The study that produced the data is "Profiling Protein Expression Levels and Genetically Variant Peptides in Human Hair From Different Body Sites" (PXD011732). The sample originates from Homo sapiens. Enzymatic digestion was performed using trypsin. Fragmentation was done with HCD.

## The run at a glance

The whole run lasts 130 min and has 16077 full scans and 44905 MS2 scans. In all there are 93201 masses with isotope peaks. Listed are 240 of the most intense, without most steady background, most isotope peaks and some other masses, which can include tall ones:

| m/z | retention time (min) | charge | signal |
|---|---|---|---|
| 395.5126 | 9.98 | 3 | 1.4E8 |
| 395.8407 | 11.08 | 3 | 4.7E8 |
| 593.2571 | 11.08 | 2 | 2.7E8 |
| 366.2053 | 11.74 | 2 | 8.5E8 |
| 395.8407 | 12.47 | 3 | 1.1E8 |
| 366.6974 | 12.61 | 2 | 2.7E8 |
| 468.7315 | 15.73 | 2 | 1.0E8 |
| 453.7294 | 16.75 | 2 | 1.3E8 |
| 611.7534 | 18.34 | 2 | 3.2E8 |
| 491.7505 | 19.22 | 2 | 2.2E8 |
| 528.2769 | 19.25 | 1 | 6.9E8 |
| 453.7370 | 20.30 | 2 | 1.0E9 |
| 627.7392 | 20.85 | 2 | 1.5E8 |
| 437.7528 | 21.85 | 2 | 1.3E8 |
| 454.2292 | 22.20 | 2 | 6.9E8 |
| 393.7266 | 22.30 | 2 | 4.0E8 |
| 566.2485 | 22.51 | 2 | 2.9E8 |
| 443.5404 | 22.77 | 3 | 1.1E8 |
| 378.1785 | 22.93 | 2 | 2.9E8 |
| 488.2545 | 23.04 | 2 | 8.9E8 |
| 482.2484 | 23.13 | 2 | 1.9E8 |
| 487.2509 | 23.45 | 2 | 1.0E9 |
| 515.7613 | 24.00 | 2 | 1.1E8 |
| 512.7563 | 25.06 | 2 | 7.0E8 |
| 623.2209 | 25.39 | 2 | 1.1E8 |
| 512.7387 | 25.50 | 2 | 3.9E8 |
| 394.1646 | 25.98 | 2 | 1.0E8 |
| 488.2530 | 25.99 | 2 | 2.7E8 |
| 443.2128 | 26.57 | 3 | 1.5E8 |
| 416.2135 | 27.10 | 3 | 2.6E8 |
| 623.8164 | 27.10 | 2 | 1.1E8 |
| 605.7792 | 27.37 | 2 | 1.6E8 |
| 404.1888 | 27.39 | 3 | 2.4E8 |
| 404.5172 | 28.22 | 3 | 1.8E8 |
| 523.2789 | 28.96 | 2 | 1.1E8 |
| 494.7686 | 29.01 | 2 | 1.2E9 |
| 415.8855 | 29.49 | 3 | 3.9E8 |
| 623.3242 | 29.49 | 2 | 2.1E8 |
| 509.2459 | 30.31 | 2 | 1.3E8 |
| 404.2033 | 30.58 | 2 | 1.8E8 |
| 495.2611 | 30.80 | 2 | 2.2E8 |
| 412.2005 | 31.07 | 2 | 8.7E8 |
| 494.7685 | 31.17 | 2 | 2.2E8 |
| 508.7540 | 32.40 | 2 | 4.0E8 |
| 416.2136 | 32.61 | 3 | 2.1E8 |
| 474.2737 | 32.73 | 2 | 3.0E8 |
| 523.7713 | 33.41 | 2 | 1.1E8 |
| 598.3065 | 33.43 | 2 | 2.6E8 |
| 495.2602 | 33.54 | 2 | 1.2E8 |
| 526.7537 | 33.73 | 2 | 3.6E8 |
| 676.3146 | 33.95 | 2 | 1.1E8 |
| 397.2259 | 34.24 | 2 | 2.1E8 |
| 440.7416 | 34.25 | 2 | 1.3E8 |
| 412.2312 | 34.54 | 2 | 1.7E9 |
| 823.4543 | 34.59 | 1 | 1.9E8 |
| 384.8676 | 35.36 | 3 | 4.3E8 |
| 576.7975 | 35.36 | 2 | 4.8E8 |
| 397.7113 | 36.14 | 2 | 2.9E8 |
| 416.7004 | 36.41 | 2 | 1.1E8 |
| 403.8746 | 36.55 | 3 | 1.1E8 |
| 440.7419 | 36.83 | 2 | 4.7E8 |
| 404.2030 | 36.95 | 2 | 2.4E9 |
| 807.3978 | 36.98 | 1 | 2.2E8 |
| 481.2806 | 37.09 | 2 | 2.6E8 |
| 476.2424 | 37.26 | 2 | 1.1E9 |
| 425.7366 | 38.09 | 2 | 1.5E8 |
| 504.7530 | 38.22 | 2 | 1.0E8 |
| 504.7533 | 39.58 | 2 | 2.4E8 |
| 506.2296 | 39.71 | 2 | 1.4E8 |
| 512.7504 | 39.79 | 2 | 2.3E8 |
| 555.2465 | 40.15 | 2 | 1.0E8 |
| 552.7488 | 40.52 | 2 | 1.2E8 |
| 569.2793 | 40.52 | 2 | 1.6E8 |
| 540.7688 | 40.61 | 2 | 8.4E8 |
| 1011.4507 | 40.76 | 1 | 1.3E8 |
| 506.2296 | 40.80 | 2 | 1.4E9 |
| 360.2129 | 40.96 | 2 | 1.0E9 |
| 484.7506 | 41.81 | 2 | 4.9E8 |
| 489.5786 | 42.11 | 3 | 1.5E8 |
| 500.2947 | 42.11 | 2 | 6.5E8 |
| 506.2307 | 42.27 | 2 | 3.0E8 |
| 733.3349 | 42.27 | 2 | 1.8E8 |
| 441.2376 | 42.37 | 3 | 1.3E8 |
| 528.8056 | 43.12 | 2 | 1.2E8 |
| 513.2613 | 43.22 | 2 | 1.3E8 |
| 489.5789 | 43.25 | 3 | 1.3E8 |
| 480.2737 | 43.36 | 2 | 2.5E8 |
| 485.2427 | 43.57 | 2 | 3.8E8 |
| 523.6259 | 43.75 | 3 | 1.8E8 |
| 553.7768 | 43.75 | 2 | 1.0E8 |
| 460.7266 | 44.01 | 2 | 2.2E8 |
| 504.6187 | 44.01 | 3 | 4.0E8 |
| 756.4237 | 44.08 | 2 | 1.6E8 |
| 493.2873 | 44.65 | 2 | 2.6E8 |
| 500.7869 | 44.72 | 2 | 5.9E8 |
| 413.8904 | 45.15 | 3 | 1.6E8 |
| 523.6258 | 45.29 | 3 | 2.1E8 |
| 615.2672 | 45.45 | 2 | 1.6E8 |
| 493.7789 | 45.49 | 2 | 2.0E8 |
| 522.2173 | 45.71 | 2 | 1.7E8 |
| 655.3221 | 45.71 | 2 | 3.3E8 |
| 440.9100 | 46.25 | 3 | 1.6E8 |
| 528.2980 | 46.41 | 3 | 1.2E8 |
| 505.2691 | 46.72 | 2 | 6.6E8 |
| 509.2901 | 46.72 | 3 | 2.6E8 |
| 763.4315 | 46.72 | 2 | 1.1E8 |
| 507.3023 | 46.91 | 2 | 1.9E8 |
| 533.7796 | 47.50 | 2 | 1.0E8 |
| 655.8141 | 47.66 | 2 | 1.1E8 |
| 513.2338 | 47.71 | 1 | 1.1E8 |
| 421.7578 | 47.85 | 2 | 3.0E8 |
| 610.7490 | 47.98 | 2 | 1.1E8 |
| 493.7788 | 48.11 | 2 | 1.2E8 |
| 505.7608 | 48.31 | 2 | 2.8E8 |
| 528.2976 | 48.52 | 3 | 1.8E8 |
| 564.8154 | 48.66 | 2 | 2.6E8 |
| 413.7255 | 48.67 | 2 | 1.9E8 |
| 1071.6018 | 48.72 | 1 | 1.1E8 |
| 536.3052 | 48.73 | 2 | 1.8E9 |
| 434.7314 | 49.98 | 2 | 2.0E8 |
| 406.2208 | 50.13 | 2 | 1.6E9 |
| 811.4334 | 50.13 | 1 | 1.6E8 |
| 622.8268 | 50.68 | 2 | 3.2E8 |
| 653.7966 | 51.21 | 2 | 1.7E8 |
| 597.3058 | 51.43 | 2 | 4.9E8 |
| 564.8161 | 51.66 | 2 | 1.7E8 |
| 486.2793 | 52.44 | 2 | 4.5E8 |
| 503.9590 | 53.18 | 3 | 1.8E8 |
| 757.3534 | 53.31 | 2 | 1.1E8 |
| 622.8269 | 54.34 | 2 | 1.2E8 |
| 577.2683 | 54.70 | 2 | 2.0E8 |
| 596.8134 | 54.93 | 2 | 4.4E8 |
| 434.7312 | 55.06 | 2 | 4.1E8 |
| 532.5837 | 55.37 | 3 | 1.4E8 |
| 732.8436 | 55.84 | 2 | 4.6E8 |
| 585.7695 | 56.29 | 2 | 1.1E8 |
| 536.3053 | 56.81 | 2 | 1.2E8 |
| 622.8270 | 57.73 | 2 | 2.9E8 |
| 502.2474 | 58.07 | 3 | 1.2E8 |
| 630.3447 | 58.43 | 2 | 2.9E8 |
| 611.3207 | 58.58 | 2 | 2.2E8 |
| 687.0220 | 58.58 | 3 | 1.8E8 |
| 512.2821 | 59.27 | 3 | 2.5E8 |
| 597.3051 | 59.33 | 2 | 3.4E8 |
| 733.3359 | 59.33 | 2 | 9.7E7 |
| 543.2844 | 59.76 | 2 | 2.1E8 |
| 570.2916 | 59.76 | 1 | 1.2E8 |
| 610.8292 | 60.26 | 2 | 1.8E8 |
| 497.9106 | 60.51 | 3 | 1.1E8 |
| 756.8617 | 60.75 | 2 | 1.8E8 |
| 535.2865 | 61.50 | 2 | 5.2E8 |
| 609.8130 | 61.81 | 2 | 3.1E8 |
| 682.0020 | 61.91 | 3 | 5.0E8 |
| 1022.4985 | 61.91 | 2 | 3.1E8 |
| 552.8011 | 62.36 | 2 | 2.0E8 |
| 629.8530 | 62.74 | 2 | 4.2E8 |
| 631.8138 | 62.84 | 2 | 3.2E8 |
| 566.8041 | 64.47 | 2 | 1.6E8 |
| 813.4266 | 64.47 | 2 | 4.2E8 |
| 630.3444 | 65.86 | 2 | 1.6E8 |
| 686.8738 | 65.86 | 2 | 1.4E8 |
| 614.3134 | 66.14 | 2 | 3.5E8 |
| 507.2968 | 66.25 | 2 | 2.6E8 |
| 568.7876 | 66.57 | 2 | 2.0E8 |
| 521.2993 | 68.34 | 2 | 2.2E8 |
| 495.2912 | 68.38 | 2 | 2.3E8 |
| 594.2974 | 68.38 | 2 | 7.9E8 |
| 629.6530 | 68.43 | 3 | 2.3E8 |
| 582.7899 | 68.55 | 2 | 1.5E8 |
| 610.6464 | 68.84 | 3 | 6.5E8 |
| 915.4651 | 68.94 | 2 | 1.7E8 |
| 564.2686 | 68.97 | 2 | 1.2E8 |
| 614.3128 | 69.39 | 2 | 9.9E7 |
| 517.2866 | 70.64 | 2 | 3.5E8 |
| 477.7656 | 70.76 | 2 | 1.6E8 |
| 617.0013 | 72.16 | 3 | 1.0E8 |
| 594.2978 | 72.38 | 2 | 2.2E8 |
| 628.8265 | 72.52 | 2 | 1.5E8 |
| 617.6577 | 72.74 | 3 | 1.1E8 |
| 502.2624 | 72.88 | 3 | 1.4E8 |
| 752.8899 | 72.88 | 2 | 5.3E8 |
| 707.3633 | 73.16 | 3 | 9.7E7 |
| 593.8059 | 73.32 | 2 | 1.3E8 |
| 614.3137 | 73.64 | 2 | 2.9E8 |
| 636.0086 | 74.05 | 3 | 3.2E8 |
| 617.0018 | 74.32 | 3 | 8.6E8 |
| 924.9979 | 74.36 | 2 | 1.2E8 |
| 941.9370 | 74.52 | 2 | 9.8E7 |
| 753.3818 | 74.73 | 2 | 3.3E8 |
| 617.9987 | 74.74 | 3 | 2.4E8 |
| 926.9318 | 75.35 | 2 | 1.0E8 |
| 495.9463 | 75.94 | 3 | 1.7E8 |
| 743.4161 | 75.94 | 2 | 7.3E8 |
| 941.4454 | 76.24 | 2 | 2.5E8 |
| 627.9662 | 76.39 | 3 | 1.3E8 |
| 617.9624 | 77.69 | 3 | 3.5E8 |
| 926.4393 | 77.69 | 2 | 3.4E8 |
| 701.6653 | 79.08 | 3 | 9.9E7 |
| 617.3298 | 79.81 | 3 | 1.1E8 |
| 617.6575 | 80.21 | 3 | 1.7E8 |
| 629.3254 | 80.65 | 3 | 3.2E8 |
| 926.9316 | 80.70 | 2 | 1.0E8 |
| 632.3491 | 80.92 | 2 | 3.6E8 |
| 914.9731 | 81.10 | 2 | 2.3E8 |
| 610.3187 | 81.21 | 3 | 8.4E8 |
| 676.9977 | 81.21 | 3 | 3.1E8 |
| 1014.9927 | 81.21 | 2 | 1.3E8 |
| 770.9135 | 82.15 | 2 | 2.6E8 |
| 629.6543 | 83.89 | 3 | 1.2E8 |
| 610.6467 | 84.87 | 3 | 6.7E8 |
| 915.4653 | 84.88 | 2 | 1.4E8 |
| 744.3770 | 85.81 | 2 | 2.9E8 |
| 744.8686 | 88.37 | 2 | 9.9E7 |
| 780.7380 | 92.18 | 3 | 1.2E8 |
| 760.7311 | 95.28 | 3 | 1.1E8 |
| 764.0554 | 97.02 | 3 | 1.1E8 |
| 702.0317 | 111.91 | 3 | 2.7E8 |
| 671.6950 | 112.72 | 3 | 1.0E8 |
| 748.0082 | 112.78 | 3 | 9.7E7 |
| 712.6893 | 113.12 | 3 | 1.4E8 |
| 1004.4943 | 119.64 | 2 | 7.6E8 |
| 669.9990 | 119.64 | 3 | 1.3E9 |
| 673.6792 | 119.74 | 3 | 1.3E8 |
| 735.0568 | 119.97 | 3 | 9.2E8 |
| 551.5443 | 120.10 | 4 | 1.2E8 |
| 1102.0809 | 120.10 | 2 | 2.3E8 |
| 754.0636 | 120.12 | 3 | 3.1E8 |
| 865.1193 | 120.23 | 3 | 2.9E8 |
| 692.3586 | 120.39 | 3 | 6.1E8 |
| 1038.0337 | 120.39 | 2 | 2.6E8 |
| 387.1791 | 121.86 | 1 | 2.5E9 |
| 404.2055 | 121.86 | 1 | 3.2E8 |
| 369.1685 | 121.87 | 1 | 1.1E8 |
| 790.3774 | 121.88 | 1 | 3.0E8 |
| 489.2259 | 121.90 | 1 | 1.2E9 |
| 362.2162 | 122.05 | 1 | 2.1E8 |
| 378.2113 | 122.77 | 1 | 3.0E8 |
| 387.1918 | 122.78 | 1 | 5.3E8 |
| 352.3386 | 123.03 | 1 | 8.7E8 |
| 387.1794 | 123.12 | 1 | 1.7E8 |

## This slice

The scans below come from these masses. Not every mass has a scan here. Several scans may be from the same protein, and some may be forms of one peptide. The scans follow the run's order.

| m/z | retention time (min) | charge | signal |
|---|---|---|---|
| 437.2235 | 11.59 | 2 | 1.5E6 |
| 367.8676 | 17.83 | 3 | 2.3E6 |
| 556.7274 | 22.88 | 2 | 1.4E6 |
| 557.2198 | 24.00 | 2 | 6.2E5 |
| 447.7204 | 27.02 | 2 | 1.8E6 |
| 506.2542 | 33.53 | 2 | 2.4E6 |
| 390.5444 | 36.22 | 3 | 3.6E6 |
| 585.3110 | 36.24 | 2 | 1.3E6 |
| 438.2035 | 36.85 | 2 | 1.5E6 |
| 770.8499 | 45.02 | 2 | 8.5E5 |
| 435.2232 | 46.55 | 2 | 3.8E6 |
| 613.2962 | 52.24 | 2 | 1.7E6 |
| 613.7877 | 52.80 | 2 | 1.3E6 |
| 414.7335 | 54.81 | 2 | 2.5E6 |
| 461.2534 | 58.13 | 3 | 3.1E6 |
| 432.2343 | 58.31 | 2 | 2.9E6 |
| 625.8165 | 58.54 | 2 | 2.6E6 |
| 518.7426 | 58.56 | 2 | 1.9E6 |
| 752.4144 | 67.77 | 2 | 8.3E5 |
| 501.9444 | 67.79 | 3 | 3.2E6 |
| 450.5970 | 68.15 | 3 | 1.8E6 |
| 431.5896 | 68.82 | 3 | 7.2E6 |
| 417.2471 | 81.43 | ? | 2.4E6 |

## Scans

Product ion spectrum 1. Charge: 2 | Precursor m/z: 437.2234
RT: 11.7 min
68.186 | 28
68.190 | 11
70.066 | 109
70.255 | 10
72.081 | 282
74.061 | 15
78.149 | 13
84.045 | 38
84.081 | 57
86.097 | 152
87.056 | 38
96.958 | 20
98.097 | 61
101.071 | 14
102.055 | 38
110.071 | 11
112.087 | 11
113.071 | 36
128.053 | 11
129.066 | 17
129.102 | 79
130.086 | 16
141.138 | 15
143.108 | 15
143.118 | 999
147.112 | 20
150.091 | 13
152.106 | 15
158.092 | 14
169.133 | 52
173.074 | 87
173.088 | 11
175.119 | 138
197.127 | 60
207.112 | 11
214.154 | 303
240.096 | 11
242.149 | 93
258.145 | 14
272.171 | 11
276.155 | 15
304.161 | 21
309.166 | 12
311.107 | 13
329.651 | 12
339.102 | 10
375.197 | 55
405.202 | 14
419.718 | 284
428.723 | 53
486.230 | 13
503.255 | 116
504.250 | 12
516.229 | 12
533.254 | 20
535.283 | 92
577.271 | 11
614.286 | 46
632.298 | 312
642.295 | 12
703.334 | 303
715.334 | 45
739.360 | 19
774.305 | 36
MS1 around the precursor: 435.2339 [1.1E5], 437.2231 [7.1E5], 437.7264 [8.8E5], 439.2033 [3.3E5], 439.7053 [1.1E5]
Explained peaks:
y1	175.119
y2	304.161
y4	503.255
y5	632.298
b2	242.149
y1-NH3	158.092
y4-NH3	486.230
y5-H2O	614.286
a2	214.154
imm E-H2O	84.045
imm L/I	86.097
imm Q	101.071
imm E	102.055
imm R-NH3	112.087
Call: LQEAQER (0.50); or QLQEAER (0.10); or none of these (0.40)

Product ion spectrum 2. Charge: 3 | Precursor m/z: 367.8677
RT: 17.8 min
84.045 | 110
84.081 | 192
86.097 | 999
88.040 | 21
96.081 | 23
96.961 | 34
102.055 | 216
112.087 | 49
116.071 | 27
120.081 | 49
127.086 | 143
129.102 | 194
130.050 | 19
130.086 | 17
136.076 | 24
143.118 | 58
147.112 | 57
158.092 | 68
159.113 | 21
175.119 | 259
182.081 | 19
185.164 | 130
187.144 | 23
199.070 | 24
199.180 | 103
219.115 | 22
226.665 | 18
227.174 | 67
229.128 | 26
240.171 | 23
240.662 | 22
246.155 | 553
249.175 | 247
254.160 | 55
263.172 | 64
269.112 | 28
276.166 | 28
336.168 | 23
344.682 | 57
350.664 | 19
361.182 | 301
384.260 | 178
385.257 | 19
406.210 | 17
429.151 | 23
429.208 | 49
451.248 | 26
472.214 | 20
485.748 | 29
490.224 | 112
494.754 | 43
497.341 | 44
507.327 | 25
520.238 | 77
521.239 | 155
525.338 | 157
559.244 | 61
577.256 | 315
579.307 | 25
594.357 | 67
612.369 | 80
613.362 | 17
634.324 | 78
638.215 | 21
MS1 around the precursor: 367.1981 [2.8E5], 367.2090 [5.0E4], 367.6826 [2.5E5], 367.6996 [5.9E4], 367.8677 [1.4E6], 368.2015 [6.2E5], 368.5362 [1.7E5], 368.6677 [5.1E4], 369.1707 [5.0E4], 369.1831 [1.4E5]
Explained peaks:
y1	175.119
y2	246.155
y3	361.182
y4	490.224
b5	612.369
y1-NH3	158.092
y2-NH3	229.128
y4-H2O	472.214
b5-H2O	594.357
a1	102.055
imm E-H2O	84.045
imm K-NH3	84.081
imm L/I	86.097
imm D	88.040
imm R-NH3	112.087
Call: ELQLKEDAR (0.40); or none of these (0.60)

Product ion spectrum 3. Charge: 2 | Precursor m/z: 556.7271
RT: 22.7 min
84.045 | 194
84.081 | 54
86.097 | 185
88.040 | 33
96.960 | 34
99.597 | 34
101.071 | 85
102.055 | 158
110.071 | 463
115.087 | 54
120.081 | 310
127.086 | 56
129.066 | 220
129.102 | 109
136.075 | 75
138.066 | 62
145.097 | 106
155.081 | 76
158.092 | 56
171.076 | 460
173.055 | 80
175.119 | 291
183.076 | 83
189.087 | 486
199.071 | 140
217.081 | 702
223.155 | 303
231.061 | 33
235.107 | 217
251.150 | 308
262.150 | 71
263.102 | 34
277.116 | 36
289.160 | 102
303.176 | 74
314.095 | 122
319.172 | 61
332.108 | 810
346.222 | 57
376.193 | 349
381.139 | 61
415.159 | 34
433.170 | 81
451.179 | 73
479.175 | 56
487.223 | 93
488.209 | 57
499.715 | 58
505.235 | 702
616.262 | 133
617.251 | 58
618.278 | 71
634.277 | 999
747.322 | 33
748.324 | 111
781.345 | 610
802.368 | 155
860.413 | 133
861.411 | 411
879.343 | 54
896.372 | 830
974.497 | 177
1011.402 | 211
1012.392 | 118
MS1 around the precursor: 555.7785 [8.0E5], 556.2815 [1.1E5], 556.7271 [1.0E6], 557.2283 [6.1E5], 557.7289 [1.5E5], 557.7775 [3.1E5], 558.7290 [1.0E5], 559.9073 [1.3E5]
Explained peaks:
y1	175.119
y2	289.160
y3	376.193
y4	505.235
y5	634.277
y6	781.345
y7	896.372
y8	1011.402
b2	217.081
b3	332.108
b4	479.175
y1-NH3	158.092
y4-H2O	487.223
y4-NH3	488.209
y5-H2O	616.262
y5-NH3	617.251
y7-NH3	879.343
b2-H2O	199.071
b3-H2O	314.095
a2	189.087
a4	451.179
internal DD	231.061
internal DF-CO	235.107
internal DF	263.102
internal FE	277.116
imm E-H2O	84.045
imm D	88.040
imm E	102.055
imm F	120.081
Call: TDDFEESNR (0.99)
Source protein: Ferroxidase HEPHL1 (HEPHL1, Q6MZM0)

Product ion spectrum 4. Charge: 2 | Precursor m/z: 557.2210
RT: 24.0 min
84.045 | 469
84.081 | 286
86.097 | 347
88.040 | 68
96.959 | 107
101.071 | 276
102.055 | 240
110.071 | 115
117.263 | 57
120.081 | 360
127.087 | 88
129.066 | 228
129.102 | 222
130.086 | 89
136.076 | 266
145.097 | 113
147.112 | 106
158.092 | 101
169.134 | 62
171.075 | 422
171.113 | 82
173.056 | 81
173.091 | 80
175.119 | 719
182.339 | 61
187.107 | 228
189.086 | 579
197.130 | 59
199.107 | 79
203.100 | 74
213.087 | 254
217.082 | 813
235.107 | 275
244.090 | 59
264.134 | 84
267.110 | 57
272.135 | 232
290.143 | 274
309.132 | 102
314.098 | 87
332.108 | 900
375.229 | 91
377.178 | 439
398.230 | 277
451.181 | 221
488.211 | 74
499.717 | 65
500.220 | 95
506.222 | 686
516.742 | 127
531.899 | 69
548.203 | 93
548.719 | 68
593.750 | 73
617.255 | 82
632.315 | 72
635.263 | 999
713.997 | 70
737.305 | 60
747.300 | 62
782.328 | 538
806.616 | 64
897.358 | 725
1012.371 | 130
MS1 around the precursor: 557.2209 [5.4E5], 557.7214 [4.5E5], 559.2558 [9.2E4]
Compared with scan 3, this peptide measures about 0.99 Da heavier. Recurring here: that scan's b2, b3 and y1. Shifted by that mass: scan 3's y2 to 290.143, y3 to 377.178, y4 to 506.222, y5 to 635.263, y6 to 782.328.
Explained peaks:
y1	175.119
y2	290.143
y3	377.178
y4	506.222
y5	635.263
y6	782.328
y7	897.358
b2	217.082
b3	332.108
y1-NH3	158.092
y2-H2O	272.135
y4-H2O	488.211
y5-H2O	617.255
y5-H2O++	309.132
b3-H2O	314.098
a2	189.086
imm E-H2O	84.045
imm D	88.040
imm E	102.055
imm F	120.081
Call: TDDFEESN(+0.98)R (0.98)
Source protein: Ferroxidase HEPHL1 (HEPHL1, Q6MZM0)

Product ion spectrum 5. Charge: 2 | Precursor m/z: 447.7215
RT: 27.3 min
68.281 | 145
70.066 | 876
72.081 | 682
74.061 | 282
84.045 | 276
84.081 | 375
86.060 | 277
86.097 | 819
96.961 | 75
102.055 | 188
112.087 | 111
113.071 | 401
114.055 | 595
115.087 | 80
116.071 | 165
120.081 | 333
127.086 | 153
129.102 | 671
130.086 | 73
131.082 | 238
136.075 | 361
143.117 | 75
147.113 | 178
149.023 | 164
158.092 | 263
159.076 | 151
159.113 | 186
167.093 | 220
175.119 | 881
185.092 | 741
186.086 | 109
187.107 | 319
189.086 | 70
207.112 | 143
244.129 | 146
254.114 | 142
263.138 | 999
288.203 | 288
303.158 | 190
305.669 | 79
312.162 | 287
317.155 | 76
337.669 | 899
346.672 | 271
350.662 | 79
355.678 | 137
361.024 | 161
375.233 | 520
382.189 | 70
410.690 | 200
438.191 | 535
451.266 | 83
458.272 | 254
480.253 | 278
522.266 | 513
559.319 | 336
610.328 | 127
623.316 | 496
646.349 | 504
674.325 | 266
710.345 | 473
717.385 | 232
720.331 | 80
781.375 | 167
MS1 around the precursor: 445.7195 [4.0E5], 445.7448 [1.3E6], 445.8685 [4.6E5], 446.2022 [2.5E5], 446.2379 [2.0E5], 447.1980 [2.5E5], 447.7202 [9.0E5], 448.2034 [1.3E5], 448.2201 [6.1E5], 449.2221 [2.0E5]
Explained peaks:
y1	175.119
y2	288.203
y3	375.233
y4	522.266
y5	623.316
y5++	312.162
y6	710.345
y6++	355.678
y7	781.375
b1	114.055
b2	185.092
y1-NH3	158.092
y4-CH4SO	458.272
y5-CH4SO	559.319
y5-H2O++	303.158
y6-CH4SO	646.349
y6-H2O++	346.672
y7-CH4SO	717.385
y7-H2O++	382.189
b3-H2O	254.114
a1	86.060
a3	244.129
imm T	74.061
imm L/I	86.097
imm R-NH3	112.087
Call: (+42.01)-AASTM(+15.99)SIR (0.99)
Source protein: Keratin-associated protein 10-9 (KRTAP10-9, P60411) (or a close relative)

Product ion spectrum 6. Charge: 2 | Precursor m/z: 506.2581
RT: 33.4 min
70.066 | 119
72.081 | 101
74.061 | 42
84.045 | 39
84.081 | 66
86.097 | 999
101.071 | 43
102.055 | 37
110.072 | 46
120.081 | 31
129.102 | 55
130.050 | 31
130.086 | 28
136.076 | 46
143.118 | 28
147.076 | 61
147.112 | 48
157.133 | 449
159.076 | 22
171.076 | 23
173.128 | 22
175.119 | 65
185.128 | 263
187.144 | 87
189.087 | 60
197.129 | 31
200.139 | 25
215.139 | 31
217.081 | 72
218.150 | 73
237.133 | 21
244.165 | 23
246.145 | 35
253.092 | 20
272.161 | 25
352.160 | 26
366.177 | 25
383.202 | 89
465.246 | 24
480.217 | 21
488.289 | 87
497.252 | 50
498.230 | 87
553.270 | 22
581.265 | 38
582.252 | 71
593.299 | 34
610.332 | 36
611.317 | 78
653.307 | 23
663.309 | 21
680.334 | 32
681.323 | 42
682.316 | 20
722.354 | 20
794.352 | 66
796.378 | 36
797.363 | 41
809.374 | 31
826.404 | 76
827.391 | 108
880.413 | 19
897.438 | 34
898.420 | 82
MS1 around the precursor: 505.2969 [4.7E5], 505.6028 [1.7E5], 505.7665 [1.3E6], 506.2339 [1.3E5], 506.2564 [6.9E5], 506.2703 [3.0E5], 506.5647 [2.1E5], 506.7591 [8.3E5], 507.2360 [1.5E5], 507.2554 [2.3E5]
Explained peaks:
y1	147.076
y2	246.145
y3	383.202
y4	498.230
y5	611.317
y7	827.391
y8	898.420
b2	185.128
b3	272.161
y1-NH3	130.050
y3-NH3	366.177
y4-H2O	480.217
y5-H2O	593.299
y6-H2O	722.354
y7-H2O	809.374
y8-H2O	880.413
a2	157.133
a3	244.165
precursor-H2O++	497.252
internal AS	159.076
internal SE-CO	189.087
internal SE	217.081
internal HV	237.133
internal DH	253.092
internal DHV	352.160
internal LDHV	465.246
imm V	72.081
imm E-H2O	84.045
imm L/I	86.097
imm Q	101.071
imm E	102.055
imm H	110.072
Call: LASELDHVQ (0.99)

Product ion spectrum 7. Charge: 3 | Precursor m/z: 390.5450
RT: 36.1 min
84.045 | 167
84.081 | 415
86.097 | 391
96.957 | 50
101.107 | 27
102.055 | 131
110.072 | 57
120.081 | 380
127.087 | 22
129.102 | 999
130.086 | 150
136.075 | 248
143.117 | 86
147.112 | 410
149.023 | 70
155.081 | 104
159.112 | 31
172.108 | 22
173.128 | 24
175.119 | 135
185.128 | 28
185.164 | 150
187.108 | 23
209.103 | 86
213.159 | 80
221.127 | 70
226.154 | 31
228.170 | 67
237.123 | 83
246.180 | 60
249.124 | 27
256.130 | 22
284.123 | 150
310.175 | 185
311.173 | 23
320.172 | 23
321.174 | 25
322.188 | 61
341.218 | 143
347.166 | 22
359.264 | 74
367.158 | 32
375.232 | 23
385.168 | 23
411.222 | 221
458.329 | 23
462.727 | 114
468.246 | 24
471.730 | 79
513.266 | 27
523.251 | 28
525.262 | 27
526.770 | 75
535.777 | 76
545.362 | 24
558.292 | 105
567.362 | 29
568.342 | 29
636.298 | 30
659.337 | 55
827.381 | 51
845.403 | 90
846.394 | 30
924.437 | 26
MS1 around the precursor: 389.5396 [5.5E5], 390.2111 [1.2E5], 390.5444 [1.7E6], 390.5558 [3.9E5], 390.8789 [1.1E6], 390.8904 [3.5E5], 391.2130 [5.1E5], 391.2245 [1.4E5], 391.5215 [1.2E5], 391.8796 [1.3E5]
Explained peaks:
y1	147.112
y2	310.175
y3	411.222
y4	558.292
y5	659.337
y7	845.403
y8++	471.730
y9++	535.777
b2	228.170
y1-H2O	129.102
y1-NH3	130.086
y8-H2O	924.437
y8-H2O++	462.727
y9-H2O++	526.770
internal PGE	284.123
internal PGET	385.168
imm E-H2O	84.045
imm K-NH3	84.081
imm K	101.107
imm E	102.055
imm F	120.081
imm Y	136.075
Call: VKPGETFTYK (0.99)
Source protein: Ferroxidase HEPHL1 (HEPHL1, Q6MZM0)

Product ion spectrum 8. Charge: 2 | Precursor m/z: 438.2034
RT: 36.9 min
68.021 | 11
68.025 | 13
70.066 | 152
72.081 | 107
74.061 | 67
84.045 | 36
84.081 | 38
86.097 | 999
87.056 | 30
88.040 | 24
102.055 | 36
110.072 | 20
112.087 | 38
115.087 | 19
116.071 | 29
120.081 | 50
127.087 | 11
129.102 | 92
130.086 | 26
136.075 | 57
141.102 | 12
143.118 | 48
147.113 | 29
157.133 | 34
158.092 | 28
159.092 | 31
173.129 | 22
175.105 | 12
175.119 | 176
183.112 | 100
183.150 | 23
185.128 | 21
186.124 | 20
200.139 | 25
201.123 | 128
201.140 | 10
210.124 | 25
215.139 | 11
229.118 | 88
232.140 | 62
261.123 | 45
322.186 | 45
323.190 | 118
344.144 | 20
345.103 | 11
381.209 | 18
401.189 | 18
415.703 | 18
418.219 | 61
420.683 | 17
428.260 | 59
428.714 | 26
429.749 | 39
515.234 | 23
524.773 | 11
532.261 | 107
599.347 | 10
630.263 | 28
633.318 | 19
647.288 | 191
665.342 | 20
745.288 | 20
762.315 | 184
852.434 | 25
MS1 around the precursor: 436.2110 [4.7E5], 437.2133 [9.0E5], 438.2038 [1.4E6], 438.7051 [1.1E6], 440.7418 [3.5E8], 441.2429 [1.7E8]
Explained peaks:
y1	175.119
y2	232.140
y3	418.219
y4	532.261
y5	647.288
y6	762.315
b2	229.118
b3	344.144
y1-NH3	158.092
y3-NH3	401.189
y4-NH3	515.234
y5-NH3	630.263
y6-NH3	745.288
a2	201.123
internal DN(+0.98)N	345.103
imm L/I	86.097
imm N	87.056
imm D	88.040
imm R-NH3	112.087
imm W	159.092
Call: LDN(+0.98)NWGR (0.99)
Source protein: Galectin-3 (LGALS3, P17931)

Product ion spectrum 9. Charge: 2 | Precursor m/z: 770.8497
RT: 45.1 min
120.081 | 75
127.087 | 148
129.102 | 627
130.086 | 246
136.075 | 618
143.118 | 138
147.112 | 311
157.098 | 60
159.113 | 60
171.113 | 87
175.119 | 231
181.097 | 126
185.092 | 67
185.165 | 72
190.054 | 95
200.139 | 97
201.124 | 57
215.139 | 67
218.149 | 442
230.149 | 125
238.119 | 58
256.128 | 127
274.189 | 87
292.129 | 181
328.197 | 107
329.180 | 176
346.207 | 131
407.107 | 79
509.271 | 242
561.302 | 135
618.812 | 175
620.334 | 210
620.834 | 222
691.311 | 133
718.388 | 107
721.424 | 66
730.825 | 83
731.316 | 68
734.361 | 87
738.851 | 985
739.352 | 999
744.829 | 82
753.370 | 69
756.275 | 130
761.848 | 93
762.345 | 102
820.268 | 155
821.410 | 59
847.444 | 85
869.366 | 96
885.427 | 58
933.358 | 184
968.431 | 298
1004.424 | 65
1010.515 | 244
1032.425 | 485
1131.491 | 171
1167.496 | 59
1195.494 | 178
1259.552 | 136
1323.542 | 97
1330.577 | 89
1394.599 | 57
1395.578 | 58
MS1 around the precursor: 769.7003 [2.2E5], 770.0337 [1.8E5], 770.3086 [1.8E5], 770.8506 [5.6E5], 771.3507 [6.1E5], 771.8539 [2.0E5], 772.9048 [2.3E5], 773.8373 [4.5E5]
Explained peaks:
y1	147.112
y2	218.149
y3	346.207
y4	509.271
y6	721.424
y9++	561.302
y10++	618.812
b1	190.054
b6	820.268
b7	933.358
b8	1032.425
b9	1195.494
b10	1323.542
b11	1394.599
y1-H2O	129.102
y1-NH3	130.086
y2-H2O	200.139
y2-NH3	201.124
y3-H2O	328.197
y3-NH3	329.180
b6-CH4SO	756.275
b7-CH4SO	869.366
b8-CH4SO	968.431
b9-CH4SO	1131.491
b10-CH4SO	1259.552
a9	1167.496
precursor-CH4SO++	738.851
precursor-H2O++	761.848
precursor-NH3++	762.345
imm Y	136.075
precursor-CH4SO++ isotope	739.352
Call: (+42.01)-M(+15.99)DDREDLVYQAK (0.99)
Source protein: 14-3-3 protein epsilon (YWHAE, P62258)

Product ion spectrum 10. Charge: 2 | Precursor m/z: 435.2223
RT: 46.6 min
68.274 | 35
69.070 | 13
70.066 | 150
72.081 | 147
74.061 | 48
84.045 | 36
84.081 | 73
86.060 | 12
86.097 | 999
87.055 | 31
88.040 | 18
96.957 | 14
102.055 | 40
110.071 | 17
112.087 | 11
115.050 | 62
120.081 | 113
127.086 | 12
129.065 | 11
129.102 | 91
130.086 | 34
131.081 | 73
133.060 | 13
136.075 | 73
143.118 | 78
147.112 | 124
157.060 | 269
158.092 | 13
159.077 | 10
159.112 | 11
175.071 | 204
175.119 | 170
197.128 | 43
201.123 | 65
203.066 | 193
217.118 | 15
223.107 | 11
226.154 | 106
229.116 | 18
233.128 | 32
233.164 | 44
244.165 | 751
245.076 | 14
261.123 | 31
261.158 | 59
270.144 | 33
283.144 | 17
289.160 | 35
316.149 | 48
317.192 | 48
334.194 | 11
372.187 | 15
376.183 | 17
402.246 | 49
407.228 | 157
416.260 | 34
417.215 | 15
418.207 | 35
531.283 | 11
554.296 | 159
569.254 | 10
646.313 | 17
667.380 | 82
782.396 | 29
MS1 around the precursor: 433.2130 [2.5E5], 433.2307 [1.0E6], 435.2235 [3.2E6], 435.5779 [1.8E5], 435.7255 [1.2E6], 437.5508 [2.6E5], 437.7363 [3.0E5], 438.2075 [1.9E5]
Explained peaks:
y1	147.112
y2	244.165
y3	407.228
y4	554.296
y5	667.380
y5++	334.194
b2	203.066
b3	316.149
y1-H2O	129.102
y1-NH3	130.086
y2-H2O	226.154
a2	175.071
internal DI-CO	201.123
internal DI	229.116
internal YP-CO	233.128
internal IF-CO	233.164
internal YP	261.123
internal IF	261.158
internal DIF	376.183
imm P	70.066
imm K-NH3	84.081
imm L/I	86.097
imm D	88.040
imm F	120.081
imm Y	136.075
Call: SDIFYPK (0.99)
Source protein: Ferroxidase HEPHL1 (HEPHL1, Q6MZM0)

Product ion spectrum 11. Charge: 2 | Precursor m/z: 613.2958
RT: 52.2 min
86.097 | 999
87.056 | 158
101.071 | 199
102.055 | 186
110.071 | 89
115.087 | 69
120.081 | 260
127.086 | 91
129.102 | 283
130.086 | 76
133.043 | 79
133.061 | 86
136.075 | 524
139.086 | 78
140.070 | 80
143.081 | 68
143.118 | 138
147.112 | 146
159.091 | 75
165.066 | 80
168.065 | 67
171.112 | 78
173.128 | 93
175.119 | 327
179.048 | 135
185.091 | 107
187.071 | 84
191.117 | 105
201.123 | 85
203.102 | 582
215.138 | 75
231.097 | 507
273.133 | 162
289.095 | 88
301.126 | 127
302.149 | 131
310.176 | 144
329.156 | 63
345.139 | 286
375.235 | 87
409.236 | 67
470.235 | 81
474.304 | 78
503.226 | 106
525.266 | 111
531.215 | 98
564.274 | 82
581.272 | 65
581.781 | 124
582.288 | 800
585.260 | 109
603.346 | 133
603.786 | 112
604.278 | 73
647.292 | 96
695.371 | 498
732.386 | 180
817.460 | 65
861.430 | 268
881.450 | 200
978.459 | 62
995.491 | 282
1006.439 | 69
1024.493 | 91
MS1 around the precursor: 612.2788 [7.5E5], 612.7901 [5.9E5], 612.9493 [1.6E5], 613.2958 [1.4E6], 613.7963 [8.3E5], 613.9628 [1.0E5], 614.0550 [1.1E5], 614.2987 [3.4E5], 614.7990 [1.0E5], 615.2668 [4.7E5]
Explained peaks:
y1	147.112
y2	310.176
y4	525.266
y5	582.288
y6	695.371
y7	881.450
y8	995.491
b2	231.097
b3	345.139
b4	531.215
y1-H2O	129.102
y1-NH3	130.086
y5-H2O	564.274
y8-NH3	978.459
a2	203.102
a4	503.226
internal IG-CO	143.118
internal IG	171.112
imm L/I	86.097
imm N	87.056
imm Q	101.071
imm E	102.055
imm Y	136.075
imm W	159.091
Call: TENWIGSQYK (0.99)
Source protein: Ferroxidase HEPHL1 (HEPHL1, Q6MZM0)

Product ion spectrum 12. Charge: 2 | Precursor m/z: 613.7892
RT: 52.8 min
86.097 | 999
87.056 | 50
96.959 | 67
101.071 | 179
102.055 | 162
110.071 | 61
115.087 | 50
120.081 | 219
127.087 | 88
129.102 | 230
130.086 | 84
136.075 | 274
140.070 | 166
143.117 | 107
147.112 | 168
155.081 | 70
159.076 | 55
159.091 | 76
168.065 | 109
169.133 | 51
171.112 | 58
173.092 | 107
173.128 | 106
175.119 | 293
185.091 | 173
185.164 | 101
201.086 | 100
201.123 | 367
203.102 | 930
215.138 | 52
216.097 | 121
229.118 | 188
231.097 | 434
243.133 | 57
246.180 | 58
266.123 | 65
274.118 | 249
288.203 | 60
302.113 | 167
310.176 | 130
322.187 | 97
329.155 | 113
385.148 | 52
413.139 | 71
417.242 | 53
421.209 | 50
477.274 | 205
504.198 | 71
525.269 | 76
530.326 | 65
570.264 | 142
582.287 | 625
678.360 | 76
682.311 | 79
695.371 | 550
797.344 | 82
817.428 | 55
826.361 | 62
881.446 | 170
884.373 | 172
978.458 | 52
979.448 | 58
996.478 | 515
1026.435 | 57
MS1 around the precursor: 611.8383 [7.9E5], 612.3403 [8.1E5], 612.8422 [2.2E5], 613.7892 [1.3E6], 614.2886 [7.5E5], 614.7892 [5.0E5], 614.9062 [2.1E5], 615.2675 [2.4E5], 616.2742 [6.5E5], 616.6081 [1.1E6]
Against scan 11, the neutral mass is about 0.99 Da heavier. The peaks in common include that scan's b2, y1, y2, y4, y5, y6 and y7. Shifted by that mass: scan 11's y8 to 996.478.
Explained peaks:
y1	147.112
y2	310.176
y4	525.269
y5	582.287
y6	695.371
y7	881.446
y8	996.478
b2	231.097
y1-H2O	129.102
y1-NH3	130.086
y3-NH3	421.209
y8-H2O	978.458
y8-NH3	979.448
a2	203.102
internal IG-CO	143.117
internal IG	171.112
internal SQ	216.097
internal N(+0.98)W-CO	274.118
internal N(+0.98)W	302.113
imm L/I	86.097
imm Q	101.071
imm E	102.055
imm Y	136.075
imm W	159.091
Call: TEN(+0.98)WIGSQYK (0.99)
Source protein: Ferroxidase HEPHL1 (HEPHL1, Q6MZM0)

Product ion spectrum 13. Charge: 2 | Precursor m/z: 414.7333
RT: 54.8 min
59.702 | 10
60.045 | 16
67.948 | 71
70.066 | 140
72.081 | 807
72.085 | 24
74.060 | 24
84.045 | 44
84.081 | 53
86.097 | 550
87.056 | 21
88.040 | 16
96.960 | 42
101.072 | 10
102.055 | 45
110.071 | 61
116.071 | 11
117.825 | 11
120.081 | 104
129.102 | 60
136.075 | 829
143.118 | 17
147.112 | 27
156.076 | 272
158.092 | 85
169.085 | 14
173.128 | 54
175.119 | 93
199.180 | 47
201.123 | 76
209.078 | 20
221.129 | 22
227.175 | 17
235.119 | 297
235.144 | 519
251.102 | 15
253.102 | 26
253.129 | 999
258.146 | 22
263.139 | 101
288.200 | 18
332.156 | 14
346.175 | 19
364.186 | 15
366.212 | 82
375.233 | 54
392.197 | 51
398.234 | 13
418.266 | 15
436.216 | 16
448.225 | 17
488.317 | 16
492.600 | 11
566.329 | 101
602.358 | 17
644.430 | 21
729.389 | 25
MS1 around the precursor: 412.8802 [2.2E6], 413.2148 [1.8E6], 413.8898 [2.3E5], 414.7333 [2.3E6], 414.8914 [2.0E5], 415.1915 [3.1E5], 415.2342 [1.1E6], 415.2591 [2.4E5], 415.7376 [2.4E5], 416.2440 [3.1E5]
Explained peaks:
y1	156.076
y2	253.129
y3	366.212
y5	566.329
y6	729.389
b2	263.139
y2-H2O	235.119
b3-H2O	332.156
a2	235.144
internal SI-CO	173.128
internal IL-CO	199.180
internal SI	201.123
internal IL	227.175
internal YS	251.102
internal YSI-H2O	346.175
internal YSI	364.186
imm S	60.045
imm P	70.066
imm V	72.081
imm L/I	86.097
imm H	110.071
imm Y	136.075
Call: VYSILPH (0.95)
Source protein: Ferroxidase HEPHL1 (HEPHL1, Q6MZM0)

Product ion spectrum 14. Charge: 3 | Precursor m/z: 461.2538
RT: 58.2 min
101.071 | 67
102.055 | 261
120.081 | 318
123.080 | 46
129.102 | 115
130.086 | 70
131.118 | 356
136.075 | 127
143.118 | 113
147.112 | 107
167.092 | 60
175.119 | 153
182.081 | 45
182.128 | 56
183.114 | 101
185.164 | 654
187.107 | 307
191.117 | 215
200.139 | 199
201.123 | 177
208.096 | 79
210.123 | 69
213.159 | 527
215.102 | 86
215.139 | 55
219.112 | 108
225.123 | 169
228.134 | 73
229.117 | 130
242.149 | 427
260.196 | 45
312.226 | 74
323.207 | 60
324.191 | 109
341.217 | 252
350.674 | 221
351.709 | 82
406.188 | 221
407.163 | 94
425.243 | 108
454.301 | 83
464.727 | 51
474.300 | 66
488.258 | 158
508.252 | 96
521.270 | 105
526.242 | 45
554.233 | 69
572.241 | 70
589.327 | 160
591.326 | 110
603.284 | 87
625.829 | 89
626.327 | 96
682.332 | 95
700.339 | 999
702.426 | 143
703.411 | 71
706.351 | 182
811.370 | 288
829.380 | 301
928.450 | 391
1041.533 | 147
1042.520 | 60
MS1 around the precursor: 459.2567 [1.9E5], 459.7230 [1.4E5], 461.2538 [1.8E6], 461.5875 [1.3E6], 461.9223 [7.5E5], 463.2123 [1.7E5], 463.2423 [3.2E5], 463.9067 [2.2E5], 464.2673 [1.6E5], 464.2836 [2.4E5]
Explained peaks:
y1	147.112
y3	488.258
y4	603.284
y5	700.339
y5++	350.674
y6	829.380
y7	928.450
y7++	464.727
y8	1041.533
y8++	521.270
b2	242.149
b3	341.217
b4	454.301
y1-H2O	129.102
y1-NH3	130.086
y5-H2O	682.332
y6-H2O	811.370
y6-H2O++	406.188
y10-H2O++	625.829
b2-NH3	225.123
b3-H2O	323.207
b3-NH3	324.191
internal VL-CO	185.164
internal QV-CO	200.139
internal VE-CO	201.123
internal VL	213.159
internal QV	228.134
internal VE	229.117
internal VLV	312.226
internal PDH(+57.02)	407.163
internal PDH(+57.02)F	554.233
imm Q	101.071
imm E	102.055
imm F	120.081
y10-H2O++ isotope	626.327
Call: IQVLVEPDH(+57.02)FK (0.75); or none of these (0.25)
Source protein: Galectin-3 (LGALS3, P17931), if the peptide is right

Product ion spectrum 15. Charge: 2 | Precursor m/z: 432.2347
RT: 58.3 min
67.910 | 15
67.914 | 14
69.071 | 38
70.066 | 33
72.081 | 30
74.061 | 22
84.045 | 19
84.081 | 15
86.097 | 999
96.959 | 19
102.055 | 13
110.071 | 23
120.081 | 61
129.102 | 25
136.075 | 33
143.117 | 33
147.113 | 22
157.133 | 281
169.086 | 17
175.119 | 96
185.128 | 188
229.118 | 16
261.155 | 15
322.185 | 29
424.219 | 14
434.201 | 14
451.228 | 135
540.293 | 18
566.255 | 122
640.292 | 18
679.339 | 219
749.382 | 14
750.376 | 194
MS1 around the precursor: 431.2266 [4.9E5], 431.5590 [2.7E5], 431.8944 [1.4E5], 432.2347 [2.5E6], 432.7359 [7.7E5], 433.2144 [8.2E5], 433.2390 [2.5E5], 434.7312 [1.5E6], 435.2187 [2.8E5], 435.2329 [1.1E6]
Explained peaks:
y1	175.119
y3	451.228
y4	566.255
y5	679.339
y6	750.376
b2	185.128
y3-NH3	434.201
a2	157.133
internal LD	229.118
imm L/I	86.097
imm F	120.081
Call: IALDFQ(+0.98)R (0.95)
Source protein: Galectin-3 (LGALS3, P17931)

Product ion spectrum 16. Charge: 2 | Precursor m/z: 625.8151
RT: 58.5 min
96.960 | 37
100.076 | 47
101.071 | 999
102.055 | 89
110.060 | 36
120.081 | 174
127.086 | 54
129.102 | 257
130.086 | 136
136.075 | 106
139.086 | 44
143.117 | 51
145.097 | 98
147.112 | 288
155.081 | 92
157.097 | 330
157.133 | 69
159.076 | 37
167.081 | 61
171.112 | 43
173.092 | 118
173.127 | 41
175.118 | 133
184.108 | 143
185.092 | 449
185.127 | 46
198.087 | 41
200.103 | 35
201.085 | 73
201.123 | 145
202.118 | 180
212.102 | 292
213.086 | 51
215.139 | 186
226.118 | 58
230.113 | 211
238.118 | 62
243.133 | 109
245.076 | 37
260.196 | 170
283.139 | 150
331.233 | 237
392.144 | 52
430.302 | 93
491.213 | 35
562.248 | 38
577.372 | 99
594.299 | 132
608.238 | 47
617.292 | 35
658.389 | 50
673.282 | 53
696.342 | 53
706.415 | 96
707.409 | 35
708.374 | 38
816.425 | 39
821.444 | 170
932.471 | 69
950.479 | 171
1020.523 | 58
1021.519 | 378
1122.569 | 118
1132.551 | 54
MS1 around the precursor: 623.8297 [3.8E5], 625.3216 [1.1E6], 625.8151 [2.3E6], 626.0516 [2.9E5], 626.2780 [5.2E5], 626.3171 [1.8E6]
Explained peaks:
y1	175.118
y5	707.409
y8	950.479
y8-H2O	932.471
b2-H2O	283.139
b6-H2O	673.282
imm F	120.081
Call: KD(+57.02)GADFAKWR (0.35); or none of these (0.65)
Source protein: Fructose-bisphosphate aldolase A (ALDOA, P04075) (or a close relative), if the peptide is right

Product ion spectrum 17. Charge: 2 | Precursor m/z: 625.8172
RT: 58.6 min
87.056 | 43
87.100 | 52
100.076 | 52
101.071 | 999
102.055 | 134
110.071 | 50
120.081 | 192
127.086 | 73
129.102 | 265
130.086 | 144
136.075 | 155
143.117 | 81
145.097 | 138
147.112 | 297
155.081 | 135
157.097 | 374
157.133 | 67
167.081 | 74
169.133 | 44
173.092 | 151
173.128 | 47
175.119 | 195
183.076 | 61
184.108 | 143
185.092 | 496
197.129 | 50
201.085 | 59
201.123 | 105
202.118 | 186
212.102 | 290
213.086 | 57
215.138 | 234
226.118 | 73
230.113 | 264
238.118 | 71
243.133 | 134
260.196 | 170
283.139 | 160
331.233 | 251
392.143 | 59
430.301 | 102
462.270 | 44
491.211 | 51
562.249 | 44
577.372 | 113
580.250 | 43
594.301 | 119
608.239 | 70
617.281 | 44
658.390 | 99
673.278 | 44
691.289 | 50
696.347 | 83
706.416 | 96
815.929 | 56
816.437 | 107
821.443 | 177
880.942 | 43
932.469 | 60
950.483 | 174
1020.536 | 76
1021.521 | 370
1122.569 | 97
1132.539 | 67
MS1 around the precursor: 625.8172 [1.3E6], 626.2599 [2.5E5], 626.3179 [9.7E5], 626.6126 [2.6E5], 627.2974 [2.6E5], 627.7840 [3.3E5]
Explained peaks:
y1	175.119
y8	950.483
y8-H2O	932.469
b2-H2O	283.139
imm F	120.081
Call: KD(+57.02)GADFAKWR (0.30); or TLPADYGDSLAK (0.05); or none of these (0.65)
Source protein: Fructose-bisphosphate aldolase A (ALDOA, P04075) (or a close relative), if the peptide is right

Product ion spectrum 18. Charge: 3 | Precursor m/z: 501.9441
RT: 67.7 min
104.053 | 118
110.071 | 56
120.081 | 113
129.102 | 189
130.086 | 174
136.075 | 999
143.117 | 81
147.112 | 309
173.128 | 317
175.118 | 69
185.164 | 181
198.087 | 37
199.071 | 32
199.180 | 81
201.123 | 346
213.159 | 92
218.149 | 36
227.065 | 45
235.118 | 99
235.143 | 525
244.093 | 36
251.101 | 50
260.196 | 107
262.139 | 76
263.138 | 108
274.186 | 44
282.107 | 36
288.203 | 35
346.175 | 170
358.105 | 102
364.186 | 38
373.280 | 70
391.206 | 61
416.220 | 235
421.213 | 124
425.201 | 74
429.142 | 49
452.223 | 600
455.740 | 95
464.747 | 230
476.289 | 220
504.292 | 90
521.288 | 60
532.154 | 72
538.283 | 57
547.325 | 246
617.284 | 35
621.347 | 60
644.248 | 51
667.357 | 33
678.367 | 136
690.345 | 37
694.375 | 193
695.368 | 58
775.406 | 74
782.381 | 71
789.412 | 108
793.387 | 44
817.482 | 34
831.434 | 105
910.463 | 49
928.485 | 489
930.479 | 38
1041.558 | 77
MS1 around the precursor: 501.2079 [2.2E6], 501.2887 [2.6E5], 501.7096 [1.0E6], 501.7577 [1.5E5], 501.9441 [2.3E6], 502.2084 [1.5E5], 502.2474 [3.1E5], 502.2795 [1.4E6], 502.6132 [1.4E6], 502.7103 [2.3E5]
Compared with scan 13, the neutral mass is about 675.36 Da heavier. Shared peaks include that scan's b2. Moved by the same mass: scan 13's y1 to 831.434 (y7 here), y2 to 928.485 (y8 here).
Explained peaks:
y1	147.112
y2	262.139
y3	425.201
y4	538.283
y6	694.375
y7	831.434
y7++	416.220
y8	928.485
y8++	464.747
y9++	521.288
y11++	621.347
b2	263.138
y1-H2O	129.102
y1-NH3	130.086
y8-H2O++	455.740
a2	235.143
internal SI-CO	173.128
internal VI-CO	185.164
internal SI	201.123
internal VI	213.159
internal PH	235.118
internal YS	251.101
internal YSI-H2O	346.175
internal YSI	364.186
internal PHGV	391.206
internal PHGVI	504.292
internal PHGVIY	667.357
imm H	110.071
imm Y	136.075
Call: VYSILPHGVIYDK (0.99)
Source protein: Ferroxidase HEPHL1 (HEPHL1, Q6MZM0)

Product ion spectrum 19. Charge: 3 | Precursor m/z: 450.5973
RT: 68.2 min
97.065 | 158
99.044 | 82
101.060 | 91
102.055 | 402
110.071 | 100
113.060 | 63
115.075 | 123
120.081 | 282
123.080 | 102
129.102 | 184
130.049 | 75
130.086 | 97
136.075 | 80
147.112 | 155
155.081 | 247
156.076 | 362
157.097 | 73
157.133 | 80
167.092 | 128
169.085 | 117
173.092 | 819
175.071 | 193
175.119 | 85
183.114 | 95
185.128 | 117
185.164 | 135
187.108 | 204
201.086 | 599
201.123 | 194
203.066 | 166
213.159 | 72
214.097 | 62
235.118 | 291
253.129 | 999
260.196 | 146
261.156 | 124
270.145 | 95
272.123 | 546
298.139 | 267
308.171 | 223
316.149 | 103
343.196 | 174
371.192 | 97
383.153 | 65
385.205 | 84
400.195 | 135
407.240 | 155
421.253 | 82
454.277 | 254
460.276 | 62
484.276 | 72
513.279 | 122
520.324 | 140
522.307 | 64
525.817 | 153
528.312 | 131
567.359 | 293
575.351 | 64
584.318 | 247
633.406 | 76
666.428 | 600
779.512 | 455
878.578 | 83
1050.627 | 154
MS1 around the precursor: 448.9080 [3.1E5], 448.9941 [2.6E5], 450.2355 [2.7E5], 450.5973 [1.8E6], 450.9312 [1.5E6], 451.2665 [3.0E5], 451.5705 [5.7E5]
Explained peaks:
y1	147.112
y2	260.196
y3	454.277
y4	567.359
y5	666.428
y6	779.512
y7	878.578
y9	1050.627
y9++	525.817
y10++	575.351
b2	201.086
y1-H2O	129.102
y1-NH3	130.086
a2	173.092
internal VGD	272.123
internal VGDV	371.192
internal GDVI	385.205
internal VIH(+57.02)	407.240
internal IH(+57.02)L	421.253
internal IVIH(+57.02)	520.324
imm E	102.055
imm H	110.071
Call: AEVGDVIVIH(+57.02)LK (0.90)
Source protein: Ferroxidase HEPHL1 (HEPHL1, Q6MZM0)

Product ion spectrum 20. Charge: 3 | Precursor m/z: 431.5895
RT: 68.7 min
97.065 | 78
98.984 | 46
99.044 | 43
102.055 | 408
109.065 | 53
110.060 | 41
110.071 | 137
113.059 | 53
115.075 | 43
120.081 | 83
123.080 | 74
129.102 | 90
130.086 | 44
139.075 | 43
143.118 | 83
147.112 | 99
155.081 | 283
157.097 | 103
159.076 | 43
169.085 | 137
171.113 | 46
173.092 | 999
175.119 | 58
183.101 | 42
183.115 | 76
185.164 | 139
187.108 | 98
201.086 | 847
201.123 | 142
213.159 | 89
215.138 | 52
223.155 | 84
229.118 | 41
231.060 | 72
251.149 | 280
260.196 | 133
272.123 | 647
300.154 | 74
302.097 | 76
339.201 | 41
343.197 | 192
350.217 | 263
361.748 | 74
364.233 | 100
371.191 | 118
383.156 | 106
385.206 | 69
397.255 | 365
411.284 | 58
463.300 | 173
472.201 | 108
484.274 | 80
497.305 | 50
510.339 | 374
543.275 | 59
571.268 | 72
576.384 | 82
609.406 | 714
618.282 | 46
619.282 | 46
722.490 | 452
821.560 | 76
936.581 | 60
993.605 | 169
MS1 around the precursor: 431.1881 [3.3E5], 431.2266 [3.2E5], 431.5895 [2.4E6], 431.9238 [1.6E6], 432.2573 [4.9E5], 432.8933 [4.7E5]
Relative to scan 19, the neutral mass is about 57.02 Da lighter. Recurring here: that scan's b2, y1 and y2. Moved by the same mass: that scan's y3 to 397.255, y4 to 510.339, y5 to 609.406, y6 to 722.490, y7 to 821.560.
Explained peaks:
y1	147.112
y2	260.196
y3	397.255
y4	510.339
y5	609.406
y6	722.490
y6++	361.748
y7	821.560
y7++	411.284
y8	936.581
y9	993.605
y9++	497.305
b2	201.086
b3	300.154
b5	472.201
b6	571.268
y1-H2O	129.102
y1-NH3	130.086
a2	173.092
a6	543.275
internal VG	157.097
internal VI-CO	185.164
internal EV-CO	201.123
internal VI	213.159
internal IH-CO	223.155
internal EV	229.118
internal IH	251.149
internal VGD	272.123
internal VIH	350.217
internal IHL	364.233
internal VGDV	371.191
internal GDVI	385.206
internal IVIH	463.300
imm E	102.055
imm H	110.071
Call: AEVGDVIVIHLK (0.99)
Source protein: Ferroxidase HEPHL1 (HEPHL1, Q6MZM0)

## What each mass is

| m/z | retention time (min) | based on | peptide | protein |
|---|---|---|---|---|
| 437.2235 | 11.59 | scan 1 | LQEAQER (only a guess) | - |
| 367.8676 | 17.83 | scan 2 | ELQLKEDAR (only a guess) | - |
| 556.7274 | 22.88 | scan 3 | TDDFEESNR | HEPHL1 |
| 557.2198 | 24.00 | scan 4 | TDDFEESN(+0.98)R | HEPHL1 |
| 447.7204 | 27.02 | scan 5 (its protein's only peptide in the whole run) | (+42.01)-AASTM(+15.99)SIR | KRTAP10-9 (or a close relative) (rests on one peptide) |
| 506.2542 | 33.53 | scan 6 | LASELDHVQ | - |
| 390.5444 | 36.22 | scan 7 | VKPGETFTYK | HEPHL1 |
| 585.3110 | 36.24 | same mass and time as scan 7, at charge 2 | VKPGETFTYK | HEPHL1 |
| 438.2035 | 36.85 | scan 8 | LDN(+0.98)NWGR | LGALS3 |
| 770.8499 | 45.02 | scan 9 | (+42.01)-M(+15.99)DDREDLVYQAK | YWHAE |
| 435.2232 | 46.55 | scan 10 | SDIFYPK | HEPHL1 |
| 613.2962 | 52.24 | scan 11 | TENWIGSQYK | HEPHL1 |
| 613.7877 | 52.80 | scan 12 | TEN(+0.98)WIGSQYK | HEPHL1 |
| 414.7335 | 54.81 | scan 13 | VYSILPH | HEPHL1 |
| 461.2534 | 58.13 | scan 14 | IQVLVEPDH(+57.02)FK (uncertain) | LGALS3, if the peptide is right |
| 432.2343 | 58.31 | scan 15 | IALDFQ(+0.98)R | LGALS3 |
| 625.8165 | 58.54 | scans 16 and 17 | KD(+57.02)GADFAKWR (only a guess) | ALDOA (or a close relative), if the peptide is right |
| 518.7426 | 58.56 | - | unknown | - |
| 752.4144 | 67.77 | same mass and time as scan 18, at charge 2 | VYSILPHGVIYDK | HEPHL1 |
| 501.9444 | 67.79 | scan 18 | VYSILPHGVIYDK | HEPHL1 |
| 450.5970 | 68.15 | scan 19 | AEVGDVIVIH(+57.02)LK | HEPHL1 |
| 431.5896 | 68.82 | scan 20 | AEVGDVIVIHLK | HEPHL1 |
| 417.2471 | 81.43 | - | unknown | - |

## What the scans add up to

- Scans 3, 4, 7, 10, 11, 12, 13, 18, 19 and 20: 7 peptides of Ferroxidase HEPHL1 (HEPHL1, Q6MZM0). These scans cover residues 106-117, 368-374, 480-492, 510-519, 774-783 and 958-966 of its 1159 residues.
- Scans 8 and 15: 2 peptides of Galectin-3 (LGALS3, P17931). These scans cover residues 145-151 and 177-183 of its 250 residues. Scan 14 may belong here too.